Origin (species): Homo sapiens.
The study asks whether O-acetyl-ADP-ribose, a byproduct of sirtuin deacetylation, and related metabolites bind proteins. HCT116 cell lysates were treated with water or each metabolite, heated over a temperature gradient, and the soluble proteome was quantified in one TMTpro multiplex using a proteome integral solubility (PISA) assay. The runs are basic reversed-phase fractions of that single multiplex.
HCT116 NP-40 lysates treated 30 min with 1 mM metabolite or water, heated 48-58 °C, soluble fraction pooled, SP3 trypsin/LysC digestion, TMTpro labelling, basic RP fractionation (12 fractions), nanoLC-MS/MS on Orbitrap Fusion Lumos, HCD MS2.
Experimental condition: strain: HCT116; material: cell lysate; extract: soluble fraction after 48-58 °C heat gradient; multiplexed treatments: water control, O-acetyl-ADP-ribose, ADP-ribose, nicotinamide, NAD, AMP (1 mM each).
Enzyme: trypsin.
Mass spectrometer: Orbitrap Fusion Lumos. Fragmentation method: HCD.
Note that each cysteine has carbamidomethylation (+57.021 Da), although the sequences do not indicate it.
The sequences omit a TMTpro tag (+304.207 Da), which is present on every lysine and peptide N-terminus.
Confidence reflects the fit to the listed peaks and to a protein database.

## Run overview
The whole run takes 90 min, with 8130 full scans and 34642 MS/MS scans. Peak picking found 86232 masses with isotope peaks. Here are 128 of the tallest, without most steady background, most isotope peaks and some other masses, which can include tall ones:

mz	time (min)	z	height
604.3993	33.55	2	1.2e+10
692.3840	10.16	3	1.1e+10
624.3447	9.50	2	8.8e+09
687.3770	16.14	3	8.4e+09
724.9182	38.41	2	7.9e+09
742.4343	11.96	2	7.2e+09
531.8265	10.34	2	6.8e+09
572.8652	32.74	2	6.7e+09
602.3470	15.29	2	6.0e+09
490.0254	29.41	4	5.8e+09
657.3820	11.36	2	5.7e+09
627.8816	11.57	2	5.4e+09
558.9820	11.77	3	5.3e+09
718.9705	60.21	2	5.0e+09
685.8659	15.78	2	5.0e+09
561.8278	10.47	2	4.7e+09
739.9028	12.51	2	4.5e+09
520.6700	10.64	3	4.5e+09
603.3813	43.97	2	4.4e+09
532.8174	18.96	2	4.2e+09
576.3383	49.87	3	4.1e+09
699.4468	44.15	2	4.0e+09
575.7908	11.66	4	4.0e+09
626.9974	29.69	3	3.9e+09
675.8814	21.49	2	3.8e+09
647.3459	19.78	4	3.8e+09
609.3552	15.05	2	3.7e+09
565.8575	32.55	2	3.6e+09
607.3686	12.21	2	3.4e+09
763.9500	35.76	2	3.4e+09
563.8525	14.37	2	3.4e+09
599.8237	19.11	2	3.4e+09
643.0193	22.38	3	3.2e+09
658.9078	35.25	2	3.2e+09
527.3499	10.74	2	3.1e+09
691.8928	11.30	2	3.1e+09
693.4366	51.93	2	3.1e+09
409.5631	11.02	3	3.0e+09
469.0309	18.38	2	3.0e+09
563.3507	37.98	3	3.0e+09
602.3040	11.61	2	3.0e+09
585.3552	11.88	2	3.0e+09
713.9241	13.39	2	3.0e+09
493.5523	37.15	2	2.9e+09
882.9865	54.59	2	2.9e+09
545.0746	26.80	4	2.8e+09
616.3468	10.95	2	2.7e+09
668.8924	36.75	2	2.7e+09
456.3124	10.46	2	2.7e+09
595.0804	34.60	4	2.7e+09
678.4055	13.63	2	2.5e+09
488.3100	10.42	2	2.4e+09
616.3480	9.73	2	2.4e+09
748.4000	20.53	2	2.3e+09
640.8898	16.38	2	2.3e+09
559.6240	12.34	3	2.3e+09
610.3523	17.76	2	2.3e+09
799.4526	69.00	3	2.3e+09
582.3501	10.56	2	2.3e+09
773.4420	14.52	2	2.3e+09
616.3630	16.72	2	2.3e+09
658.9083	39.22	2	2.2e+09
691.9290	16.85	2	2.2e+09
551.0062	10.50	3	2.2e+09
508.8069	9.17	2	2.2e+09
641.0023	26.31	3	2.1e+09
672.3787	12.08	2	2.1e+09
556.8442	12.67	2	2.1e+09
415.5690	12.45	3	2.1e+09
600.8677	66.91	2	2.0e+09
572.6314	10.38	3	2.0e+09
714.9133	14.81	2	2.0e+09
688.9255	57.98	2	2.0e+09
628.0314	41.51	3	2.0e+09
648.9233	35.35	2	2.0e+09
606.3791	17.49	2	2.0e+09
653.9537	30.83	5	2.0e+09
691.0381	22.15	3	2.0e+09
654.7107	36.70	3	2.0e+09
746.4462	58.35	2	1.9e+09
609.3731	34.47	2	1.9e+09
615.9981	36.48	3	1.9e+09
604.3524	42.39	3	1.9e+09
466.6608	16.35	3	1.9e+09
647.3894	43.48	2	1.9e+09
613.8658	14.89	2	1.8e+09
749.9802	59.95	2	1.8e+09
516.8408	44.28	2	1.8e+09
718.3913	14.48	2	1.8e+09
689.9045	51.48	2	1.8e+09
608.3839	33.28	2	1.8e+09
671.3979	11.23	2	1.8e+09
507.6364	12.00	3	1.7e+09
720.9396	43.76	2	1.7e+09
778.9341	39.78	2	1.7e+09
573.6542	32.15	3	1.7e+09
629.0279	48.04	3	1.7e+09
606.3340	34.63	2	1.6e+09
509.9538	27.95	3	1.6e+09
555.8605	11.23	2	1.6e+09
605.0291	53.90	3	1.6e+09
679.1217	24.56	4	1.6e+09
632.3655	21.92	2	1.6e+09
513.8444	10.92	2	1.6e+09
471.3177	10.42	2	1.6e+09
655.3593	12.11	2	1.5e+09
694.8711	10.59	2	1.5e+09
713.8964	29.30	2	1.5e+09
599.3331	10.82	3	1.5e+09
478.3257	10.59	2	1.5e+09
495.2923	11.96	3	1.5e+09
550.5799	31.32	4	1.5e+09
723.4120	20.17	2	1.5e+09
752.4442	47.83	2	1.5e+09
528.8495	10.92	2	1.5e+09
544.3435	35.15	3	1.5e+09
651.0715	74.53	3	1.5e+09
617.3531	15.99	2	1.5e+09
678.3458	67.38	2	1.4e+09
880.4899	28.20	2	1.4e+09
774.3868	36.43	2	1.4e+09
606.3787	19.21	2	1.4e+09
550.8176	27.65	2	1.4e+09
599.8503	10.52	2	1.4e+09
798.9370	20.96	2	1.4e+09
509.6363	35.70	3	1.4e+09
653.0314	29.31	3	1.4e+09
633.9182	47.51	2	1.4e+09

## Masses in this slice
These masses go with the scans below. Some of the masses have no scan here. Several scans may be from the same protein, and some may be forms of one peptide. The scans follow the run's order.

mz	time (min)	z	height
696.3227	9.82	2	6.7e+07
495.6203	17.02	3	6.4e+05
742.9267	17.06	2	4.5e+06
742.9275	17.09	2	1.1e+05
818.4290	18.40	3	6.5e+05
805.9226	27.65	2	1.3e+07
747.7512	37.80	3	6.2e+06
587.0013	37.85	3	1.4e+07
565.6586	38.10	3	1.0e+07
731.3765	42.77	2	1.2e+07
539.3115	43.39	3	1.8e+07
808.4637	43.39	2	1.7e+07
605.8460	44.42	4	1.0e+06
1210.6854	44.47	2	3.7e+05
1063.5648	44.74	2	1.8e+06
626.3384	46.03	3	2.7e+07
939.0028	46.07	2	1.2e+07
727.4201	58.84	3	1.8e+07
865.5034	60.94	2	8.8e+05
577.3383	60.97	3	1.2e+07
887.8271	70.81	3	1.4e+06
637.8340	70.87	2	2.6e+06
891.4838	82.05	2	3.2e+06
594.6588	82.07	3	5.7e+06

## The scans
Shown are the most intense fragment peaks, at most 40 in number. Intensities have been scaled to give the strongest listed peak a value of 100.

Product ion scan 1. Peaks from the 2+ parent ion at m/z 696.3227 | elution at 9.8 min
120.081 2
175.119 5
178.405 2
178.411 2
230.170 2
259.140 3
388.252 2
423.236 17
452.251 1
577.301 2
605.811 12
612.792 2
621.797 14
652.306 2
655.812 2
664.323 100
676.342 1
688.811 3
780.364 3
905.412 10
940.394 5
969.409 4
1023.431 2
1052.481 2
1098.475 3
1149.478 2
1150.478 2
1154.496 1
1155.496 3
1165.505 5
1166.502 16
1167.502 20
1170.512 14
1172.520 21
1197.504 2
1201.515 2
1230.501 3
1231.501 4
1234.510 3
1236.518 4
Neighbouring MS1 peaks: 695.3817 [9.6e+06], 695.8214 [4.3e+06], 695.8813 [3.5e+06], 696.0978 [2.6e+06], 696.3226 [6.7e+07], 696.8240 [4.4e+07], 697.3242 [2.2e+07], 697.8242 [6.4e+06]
Peak assignments: 120.081 immonium F; 175.119 y1; 259.140 y2-17; 423.236 y3; 452.251 b1; 652.306 y6; 664.323 precursor-64^2; 676.342 b3-64; 780.364 y7; 905.412 b6-64; 940.394 y8; 969.409 b6; 1052.481 b7-64; 1098.475 b7-18
Candidate sequences:
1. M(ox)CQGGDFTR (fairly confident, 90%)

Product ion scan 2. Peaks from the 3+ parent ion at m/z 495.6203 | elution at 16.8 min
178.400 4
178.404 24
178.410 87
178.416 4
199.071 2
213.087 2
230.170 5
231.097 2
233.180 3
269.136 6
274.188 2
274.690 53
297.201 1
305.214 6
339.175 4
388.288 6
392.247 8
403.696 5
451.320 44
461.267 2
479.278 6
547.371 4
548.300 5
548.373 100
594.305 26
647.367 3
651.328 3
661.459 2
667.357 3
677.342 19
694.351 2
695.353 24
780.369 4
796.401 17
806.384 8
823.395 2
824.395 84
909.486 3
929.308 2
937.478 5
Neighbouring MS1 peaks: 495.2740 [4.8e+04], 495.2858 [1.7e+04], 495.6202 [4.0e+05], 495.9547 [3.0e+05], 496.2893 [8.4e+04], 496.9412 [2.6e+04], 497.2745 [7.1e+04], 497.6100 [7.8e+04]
Peak assignments: 213.087 internal-TE-18; 231.097 internal-TE; 274.690 y2^2; 305.214 tag ion; 392.247 b1; 451.320 y1; 461.267 b2-18; 479.278 b2; 548.373 y2; 594.305 b3; 661.459 y3; 667.357 a4; 677.342 b4-18; 695.353 b4; 796.401 a5; 806.384 b5-18; 824.395 b5; 909.486 a6; 937.478 b6
Candidate sequences:
1. SSDTELPK (confident, 99%)

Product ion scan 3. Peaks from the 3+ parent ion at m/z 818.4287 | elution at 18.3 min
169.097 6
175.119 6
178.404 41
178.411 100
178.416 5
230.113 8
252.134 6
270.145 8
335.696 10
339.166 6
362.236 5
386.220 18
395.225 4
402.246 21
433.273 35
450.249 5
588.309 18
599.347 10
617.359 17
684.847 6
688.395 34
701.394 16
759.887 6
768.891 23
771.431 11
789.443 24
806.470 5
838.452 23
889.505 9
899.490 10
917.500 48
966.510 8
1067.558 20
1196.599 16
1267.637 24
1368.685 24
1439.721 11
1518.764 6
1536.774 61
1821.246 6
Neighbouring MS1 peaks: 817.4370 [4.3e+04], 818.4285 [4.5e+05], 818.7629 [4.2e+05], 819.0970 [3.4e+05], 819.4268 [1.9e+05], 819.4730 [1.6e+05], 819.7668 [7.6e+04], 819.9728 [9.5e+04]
Peak assignments: none made
Candidate sequences: unknown

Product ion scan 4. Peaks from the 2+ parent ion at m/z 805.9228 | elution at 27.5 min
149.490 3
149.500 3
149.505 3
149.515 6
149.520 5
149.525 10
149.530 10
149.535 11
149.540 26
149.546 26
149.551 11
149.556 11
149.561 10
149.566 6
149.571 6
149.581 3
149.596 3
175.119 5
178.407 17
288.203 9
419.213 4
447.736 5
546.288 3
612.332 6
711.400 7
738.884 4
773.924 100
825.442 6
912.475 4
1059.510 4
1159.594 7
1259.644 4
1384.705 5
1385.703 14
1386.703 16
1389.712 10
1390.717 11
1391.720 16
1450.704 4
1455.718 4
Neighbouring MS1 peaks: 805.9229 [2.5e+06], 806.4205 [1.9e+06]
Peak assignments: 175.119 y1; 288.203 y2; 546.288 y4; 773.924 precursor-64^2; 1159.594 y10; 1259.644 b9-64
Candidate sequences:
1. M(ox)GLSLNEEEIR (leaning, 80%)
2. none of these (doubtful, 20%)

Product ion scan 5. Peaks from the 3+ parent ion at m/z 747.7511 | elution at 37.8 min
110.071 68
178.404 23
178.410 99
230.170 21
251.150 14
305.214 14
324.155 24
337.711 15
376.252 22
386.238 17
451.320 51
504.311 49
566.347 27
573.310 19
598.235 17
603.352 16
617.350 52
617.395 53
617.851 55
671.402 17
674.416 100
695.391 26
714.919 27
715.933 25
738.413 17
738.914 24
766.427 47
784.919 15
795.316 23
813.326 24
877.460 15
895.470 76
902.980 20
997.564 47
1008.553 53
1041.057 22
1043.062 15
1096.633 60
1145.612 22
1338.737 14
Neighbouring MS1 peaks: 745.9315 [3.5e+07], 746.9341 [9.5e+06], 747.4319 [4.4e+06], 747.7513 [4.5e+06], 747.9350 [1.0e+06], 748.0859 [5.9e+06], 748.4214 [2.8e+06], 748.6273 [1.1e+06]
Peak assignments: 110.071 immonium H; 251.150 internal-HL; 305.214 tag ion; 324.155 internal-PPE; 376.252 b1; 451.320 y1; 504.311 b2; 566.347 y2; 573.310 y7^2; 617.350 b9^2; 617.395 b3; 617.851 b9^2 M+1; 674.416 b4; 695.391 y3; 738.413 b11^2; 738.914 b11^2 M+1; 766.427 y4; 877.460 y5-18; 895.470 y5; 997.564 b7; 1008.553 y6; 1096.633 b8; 1145.612 y7
Candidate sequences:
1. AQIGPPEVHLEAEDK (confident, 99%)

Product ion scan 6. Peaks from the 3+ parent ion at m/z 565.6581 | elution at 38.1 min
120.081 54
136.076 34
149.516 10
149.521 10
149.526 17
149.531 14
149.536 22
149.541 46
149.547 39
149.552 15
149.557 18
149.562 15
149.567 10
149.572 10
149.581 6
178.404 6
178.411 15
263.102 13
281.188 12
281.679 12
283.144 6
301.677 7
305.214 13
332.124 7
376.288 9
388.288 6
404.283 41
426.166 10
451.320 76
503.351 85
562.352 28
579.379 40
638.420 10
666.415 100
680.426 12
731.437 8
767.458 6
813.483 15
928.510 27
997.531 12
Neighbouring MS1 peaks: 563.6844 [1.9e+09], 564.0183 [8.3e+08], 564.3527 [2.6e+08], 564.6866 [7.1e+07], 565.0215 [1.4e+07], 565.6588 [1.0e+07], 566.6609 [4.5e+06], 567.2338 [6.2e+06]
Peak assignments: 120.081 immonium F; 136.076 immonium Y; 263.102 internal-FD; 281.679 y2-17^2; 305.214 tag ion; 376.288 a1; 404.283 b1; 426.166 internal-YFD; 451.320 y1; 503.351 b2; 562.352 y2-17; 579.379 y2; 638.420 a3; 666.415 b3; 680.426 y3; 767.458 y4; 813.483 b4; 928.510 b5; 997.531 b6-18
Candidate sequences:
1. VVYFDSTQK (confident, 99%)

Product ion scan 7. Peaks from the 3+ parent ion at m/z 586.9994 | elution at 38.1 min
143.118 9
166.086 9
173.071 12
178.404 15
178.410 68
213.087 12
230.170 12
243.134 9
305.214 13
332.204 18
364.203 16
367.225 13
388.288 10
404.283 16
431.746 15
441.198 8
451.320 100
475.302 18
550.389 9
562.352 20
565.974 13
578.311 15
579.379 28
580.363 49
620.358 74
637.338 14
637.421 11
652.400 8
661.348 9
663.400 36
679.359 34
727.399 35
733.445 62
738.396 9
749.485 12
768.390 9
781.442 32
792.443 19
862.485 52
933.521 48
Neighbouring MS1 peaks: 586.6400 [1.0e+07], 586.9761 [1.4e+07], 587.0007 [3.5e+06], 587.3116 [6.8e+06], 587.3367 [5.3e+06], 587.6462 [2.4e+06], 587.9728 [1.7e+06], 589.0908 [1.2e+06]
Peak assignments: 243.134 internal-EL; 305.214 tag ion; 332.204 y3-64^2; 364.203 y3^2; 404.283 b1; 451.320 y1; 562.352 y2-18; 580.363 y2; 620.358 b3; 663.400 y3-64; 727.399 y3; 733.445 b4; 862.485 b5; 933.521 b6
Candidate sequences:
1. VSELEAVM(ox)EK (confident, 99%)

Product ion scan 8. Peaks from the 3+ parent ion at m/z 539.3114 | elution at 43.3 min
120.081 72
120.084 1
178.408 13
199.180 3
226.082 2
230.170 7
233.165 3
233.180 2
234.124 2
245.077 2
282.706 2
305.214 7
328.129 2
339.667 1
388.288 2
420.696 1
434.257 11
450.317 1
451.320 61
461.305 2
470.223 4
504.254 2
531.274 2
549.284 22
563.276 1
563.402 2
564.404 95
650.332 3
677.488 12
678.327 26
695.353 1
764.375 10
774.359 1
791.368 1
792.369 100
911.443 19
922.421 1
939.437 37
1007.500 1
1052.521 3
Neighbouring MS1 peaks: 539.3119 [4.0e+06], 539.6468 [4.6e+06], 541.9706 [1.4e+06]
Peak assignments: 120.081 immonium F; 245.077 internal-DE; 282.706 y2^2; 305.214 tag ion; 434.257 b1; 451.320 y1; 531.274 b2-18; 549.284 b2; 564.404 y2; 650.332 a3; 677.488 y3; 678.327 b3; 764.375 a4; 774.359 b4-18; 792.369 b4; 911.443 a5; 939.437 b5; 1052.521 b6
Candidate sequences:
1. EDENFILK (confident, 99%)

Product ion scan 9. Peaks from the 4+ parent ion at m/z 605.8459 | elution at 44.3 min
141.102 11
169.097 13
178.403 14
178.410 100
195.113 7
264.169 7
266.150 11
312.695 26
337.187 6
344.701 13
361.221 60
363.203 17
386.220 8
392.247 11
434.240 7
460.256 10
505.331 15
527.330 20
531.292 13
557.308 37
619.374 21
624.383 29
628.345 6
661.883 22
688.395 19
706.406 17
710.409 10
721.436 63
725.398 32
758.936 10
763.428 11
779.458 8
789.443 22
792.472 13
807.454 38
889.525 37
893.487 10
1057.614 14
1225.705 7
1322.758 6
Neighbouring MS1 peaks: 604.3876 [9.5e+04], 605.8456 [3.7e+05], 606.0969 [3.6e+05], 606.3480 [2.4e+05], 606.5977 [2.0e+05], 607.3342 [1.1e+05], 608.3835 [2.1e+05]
Peak assignments: 141.102 internal-PA-28; 169.097 internal-PA; 195.113 internal-PP; 264.169 y5^2; 266.150 internal-PPA; 312.695 y6^2; 337.187 internal-PAPA; 361.221 y7^2; 363.203 internal-PPPA; 392.247 b1; 434.240 internal-PPAPA; 460.256 internal-PPPPA; 505.331 b2; 527.330 y5; 531.292 internal-PPPAPA; 557.308 internal-PPPPPA; 619.374 b3; 624.383 y6; 661.883 y14^2; 688.395 b4-18; 706.406 b4; 710.409 y15^2; 721.436 y7; 758.936 y16^2; 779.458 a5; 789.443 b5-18; 792.472 y8; 807.454 b5; 889.525 y9; 1057.614 y11; 1225.705 y13; 1322.758 y14
Candidate sequences:
1. SLNSTPPPPPAPAPAPPPALAR (confident, 99%)

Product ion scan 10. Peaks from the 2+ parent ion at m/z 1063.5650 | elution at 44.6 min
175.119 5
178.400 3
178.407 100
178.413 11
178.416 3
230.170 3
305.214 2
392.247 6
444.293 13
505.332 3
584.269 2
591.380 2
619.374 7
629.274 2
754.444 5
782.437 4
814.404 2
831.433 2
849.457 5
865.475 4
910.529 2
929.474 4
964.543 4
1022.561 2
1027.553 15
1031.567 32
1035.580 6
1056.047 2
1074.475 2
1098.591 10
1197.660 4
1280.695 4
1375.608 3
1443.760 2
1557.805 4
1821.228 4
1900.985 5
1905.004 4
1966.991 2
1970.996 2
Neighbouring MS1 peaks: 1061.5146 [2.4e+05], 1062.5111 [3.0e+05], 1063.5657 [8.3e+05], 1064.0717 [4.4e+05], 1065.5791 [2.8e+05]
Peak assignments: 175.119 y1; 305.214 tag ion; 392.247 b1; 444.293 y4; 505.332 b2; 584.269 internal-PVTGND; 591.380 a3; 619.374 b3; 754.444 a4; 782.437 b4; 814.404 y8-17; 831.433 y8; 865.475 b5-64; 929.474 b5; 964.543 b6-64; 1027.553 y10; 1031.567 precursor-64^2; 1035.580 b7-64; 1098.591 y11; 1197.660 y12; 1280.695 y13-64; 1443.760 y14-64; 1557.805 y15-64
Candidate sequences:
1. SINYM(ox)VAPVTGNDVGIR (confident, 99%)

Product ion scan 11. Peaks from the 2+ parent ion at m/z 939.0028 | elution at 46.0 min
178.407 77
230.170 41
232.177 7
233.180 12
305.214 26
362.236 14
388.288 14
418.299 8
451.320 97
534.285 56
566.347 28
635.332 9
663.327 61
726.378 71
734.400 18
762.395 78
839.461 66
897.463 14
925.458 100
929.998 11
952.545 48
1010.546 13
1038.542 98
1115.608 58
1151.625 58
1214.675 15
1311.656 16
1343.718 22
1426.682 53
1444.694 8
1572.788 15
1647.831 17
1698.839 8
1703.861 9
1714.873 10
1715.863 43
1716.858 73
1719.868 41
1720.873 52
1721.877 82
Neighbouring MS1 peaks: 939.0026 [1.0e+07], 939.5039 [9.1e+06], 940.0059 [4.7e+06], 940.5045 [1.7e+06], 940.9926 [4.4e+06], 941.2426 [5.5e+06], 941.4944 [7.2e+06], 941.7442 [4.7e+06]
Peak assignments: 305.214 tag ion; 362.236 b1; 451.320 y1; 534.285 b3; 566.347 y2; 635.332 a4; 663.327 b4; 726.378 y3; 734.400 a5; 762.395 b5; 839.461 y4; 897.463 a6; 925.458 b6; 929.998 precursor-18^2; 952.545 y5; 1010.546 a7; 1038.542 b7; 1115.608 y6; 1151.625 b8; 1214.675 y7; 1311.656 b9; 1343.718 y8; 1426.682 b10
Candidate sequences:
1. GGDEVYLLCDK (confident, 99%)

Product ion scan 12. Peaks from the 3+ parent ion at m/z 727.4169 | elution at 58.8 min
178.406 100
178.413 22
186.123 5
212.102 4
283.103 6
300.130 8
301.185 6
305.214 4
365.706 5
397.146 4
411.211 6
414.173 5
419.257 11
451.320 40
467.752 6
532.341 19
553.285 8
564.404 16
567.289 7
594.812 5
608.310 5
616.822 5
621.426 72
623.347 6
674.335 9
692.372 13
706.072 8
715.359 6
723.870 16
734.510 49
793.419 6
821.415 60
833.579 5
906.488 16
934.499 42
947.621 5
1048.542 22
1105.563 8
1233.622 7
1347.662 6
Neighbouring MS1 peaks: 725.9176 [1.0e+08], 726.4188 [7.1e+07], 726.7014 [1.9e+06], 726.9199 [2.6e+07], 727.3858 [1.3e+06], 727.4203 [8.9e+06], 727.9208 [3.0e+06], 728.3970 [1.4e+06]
Peak assignments: 300.130 internal-NGQ; 305.214 tag ion; 414.173 internal-NGQN; 419.257 b1; 451.320 y1; 532.341 b2; 564.404 y2; 621.426 y3; 692.372 b3; 734.510 y4; 793.419 a4; 821.415 b4; 833.579 y5; 934.499 b5; 947.621 y6; 1048.542 b6; 1105.563 b7; 1233.622 b8; 1347.662 b9
Candidate sequences:
1. NICEINGQNVIGLK (confident, 99%)

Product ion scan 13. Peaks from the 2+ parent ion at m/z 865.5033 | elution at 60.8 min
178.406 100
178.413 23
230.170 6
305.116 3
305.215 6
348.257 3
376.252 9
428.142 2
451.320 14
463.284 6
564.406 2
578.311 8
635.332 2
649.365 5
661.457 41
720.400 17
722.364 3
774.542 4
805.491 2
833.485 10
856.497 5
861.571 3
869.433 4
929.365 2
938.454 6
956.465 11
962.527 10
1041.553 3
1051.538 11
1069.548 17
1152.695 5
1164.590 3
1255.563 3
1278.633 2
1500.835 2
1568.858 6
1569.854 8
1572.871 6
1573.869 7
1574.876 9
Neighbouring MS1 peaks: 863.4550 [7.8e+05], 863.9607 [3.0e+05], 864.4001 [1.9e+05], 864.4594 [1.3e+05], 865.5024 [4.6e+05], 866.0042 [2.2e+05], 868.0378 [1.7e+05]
Peak assignments: 305.215 tag ion; 348.257 a1; 376.252 b1; 451.320 y1; 463.284 b2; 564.406 y2; 578.311 b3; 635.332 b4; 661.457 y3; 722.364 b5; 774.542 y4; 856.497 precursor-18^2; 861.571 y5; 869.433 b6; 938.454 b7-18; 956.465 b7; 1041.553 a8; 1051.538 b8-18; 1069.548 b8; 1152.695 y8
Candidate sequences:
1. ASDGSFSLPLK (confident, 99%)

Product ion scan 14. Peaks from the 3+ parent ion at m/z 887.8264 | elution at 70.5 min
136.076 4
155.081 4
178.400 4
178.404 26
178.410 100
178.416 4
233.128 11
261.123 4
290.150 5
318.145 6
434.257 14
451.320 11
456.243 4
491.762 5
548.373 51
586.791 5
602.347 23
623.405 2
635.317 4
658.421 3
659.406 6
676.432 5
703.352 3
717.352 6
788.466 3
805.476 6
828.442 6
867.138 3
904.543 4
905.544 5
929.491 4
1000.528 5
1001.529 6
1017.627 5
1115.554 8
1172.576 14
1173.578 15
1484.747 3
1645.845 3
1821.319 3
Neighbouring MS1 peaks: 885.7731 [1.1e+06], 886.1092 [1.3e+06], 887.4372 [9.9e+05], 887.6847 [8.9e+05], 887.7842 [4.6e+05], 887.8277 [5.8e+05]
Peak assignments: 136.076 immonium Y; 155.081 internal-GP; 233.128 internal-PY-28; 261.123 internal-PY; 318.145 internal-GPY; 434.257 b1; 451.320 y1; 548.373 y2; 602.347 b3; 658.421 y3-18; 659.406 y3-17; 676.432 y3; 805.476 y4; 828.442 b5; 904.543 y5; 929.491 b6; 1000.528 b7; 1001.529 b7 M+1; 1017.627 y6; 1115.554 b8; 1172.576 b9; 1173.578 b9 M+1
Candidate sequences:
1. EPAPETADGPYLVIVEQPK (confident, 99%)

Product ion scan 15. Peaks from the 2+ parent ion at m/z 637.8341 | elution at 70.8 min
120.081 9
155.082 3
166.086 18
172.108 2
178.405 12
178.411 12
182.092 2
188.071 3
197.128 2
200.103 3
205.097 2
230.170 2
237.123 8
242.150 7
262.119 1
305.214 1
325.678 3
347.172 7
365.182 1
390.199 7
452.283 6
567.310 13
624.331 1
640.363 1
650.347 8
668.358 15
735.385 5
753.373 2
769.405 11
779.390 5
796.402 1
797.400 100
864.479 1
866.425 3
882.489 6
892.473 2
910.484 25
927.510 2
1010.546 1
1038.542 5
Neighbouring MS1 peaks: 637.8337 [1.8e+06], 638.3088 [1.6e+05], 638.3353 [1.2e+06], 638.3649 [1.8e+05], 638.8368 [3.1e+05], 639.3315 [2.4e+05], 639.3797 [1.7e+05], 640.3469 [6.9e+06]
Peak assignments: 120.081 immonium F; 166.086 y1; 172.108 internal-QA-28; 200.103 internal-QA; 237.123 y2; 242.150 internal-IQ; 305.214 tag ion; 347.172 y3-18; 365.182 y3; 452.283 b1; 567.310 b2; 640.363 a3; 650.347 b3-18; 668.358 b3; 769.405 a4; 779.390 b4-18; 797.400 b4; 882.489 a5; 892.473 b5-18; 910.484 b5; 1010.546 a6; 1038.542 b6
Candidate sequences:
1. FDTEIQAF (confident, 99%)

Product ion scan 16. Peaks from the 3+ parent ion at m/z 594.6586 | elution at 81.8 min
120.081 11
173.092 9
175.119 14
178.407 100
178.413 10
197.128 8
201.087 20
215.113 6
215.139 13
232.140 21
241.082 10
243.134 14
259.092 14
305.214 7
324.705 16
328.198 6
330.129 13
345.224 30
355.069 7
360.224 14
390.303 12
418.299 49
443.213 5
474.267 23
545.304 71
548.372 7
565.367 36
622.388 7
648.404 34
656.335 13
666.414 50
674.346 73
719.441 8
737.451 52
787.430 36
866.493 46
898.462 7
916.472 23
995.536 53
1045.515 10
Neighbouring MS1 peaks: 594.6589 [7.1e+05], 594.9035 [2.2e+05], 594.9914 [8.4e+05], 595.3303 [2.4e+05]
Peak assignments: 120.081 immonium F; 173.092 internal-TA; 175.119 y1; 201.087 internal-AE; 215.113 y2-17; 215.139 internal-EL-28; 232.140 y2; 241.082 internal-EE-18; 243.134 internal-EL; 259.092 internal-EE; 305.214 tag ion; 328.198 y3-17; 330.129 internal-AEE; 345.224 y3; 390.303 a1; 418.299 b1; 443.213 internal-AEEL; 474.267 y4; 545.304 y5; 565.367 b2; 648.404 b3-18; 656.335 y6-18; 666.414 b3; 674.346 y6; 719.441 b4-18; 737.451 b4; 787.430 y7; 866.493 b5; 898.462 y8-18; 916.472 y8; 995.536 b6; 1045.515 y9
Candidate sequences:
1. IFTAEELEAEIGR (confident, 99%)

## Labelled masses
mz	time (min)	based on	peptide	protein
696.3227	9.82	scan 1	M(ox)CQGGDFTR	PPIA (or a close relative)
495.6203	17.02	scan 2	SSDTELPK	HSPA13
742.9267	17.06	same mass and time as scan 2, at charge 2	SSDTELPK	HSPA13
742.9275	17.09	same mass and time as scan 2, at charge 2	SSDTELPK	HSPA13
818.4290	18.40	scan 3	no label	-
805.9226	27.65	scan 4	M(ox)GLSLNEEEIR (uncertain)	SDCBP, if the peptide is right
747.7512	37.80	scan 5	AQIGPPEVHLEAEDK	IFNAR1
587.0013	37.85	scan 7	VSELEAVM(ox)EK	EPS8L1
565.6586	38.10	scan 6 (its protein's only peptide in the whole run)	VVYFDSTQK	AAGAB (rests on one peptide)
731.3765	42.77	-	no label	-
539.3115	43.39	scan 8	EDENFILK	PPIA
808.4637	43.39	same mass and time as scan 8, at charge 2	EDENFILK	PPIA
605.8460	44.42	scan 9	SLNSTPPPPPAPAPAPPPALAR	EPS8L1
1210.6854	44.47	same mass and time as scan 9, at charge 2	SLNSTPPPPPAPAPAPPPALAR	EPS8L1
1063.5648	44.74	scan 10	SINYM(ox)VAPVTGNDVGIR	SDCBP
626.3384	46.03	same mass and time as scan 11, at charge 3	GGDEVYLLCDK	NFKB2
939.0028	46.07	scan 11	GGDEVYLLCDK	NFKB2
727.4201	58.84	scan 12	NICEINGQNVIGLK	SDCBP
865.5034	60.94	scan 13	ASDGSFSLPLK	NFKB2
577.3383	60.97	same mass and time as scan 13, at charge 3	ASDGSFSLPLK	NFKB2
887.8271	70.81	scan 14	EPAPETADGPYLVIVEQPK	NFKB2
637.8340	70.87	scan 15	FDTEIQAF	IFNAR1
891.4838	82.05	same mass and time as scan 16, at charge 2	IFTAEELEAEIGR	HSPA13
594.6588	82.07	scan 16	IFTAEELEAEIGR	HSPA13

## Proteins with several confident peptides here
- Scans 1 and 8: 2 peptides of Peptidyl-prolyl cis-trans isomerase A (PPIA, P62937). These scans cover residues 61-69 and 84-91 of its 165 residues. 1 of the peptides could also come from a close relative.
- Scans 2 and 16: 2 peptides of Heat shock 70 kDa protein 13 (HSPA13, P48723). These scans cover residues 106-118 and 323-330 of its 471 residues.
- Scans 5 and 15: 2 peptides of Interferon alpha/beta receptor 1 (IFNAR1, P17181). These scans cover residues 126-140 and 324-331 of its 557 residues.
- Scans 7 and 9: 2 peptides of Epidermal growth factor receptor kinase substrate 8-like protein 1 (EPS8L1, Q8TE68). These scans cover residues 549-570 and 700-709 of its 723 residues.
- Scans 10 and 12: 2 peptides of Syntenin-1 (SDCBP, O00560). These scans cover residues 88-104 and 237-250 of its 298 residues. Scan 4 may belong here too.
- Scans 11, 13 and 14: 3 peptides of Nuclear factor NF-kappa-B p100 subunit (NFKB2, Q00653). These scans cover residues 29-47, 200-210 and 242-252 of its 900 residues.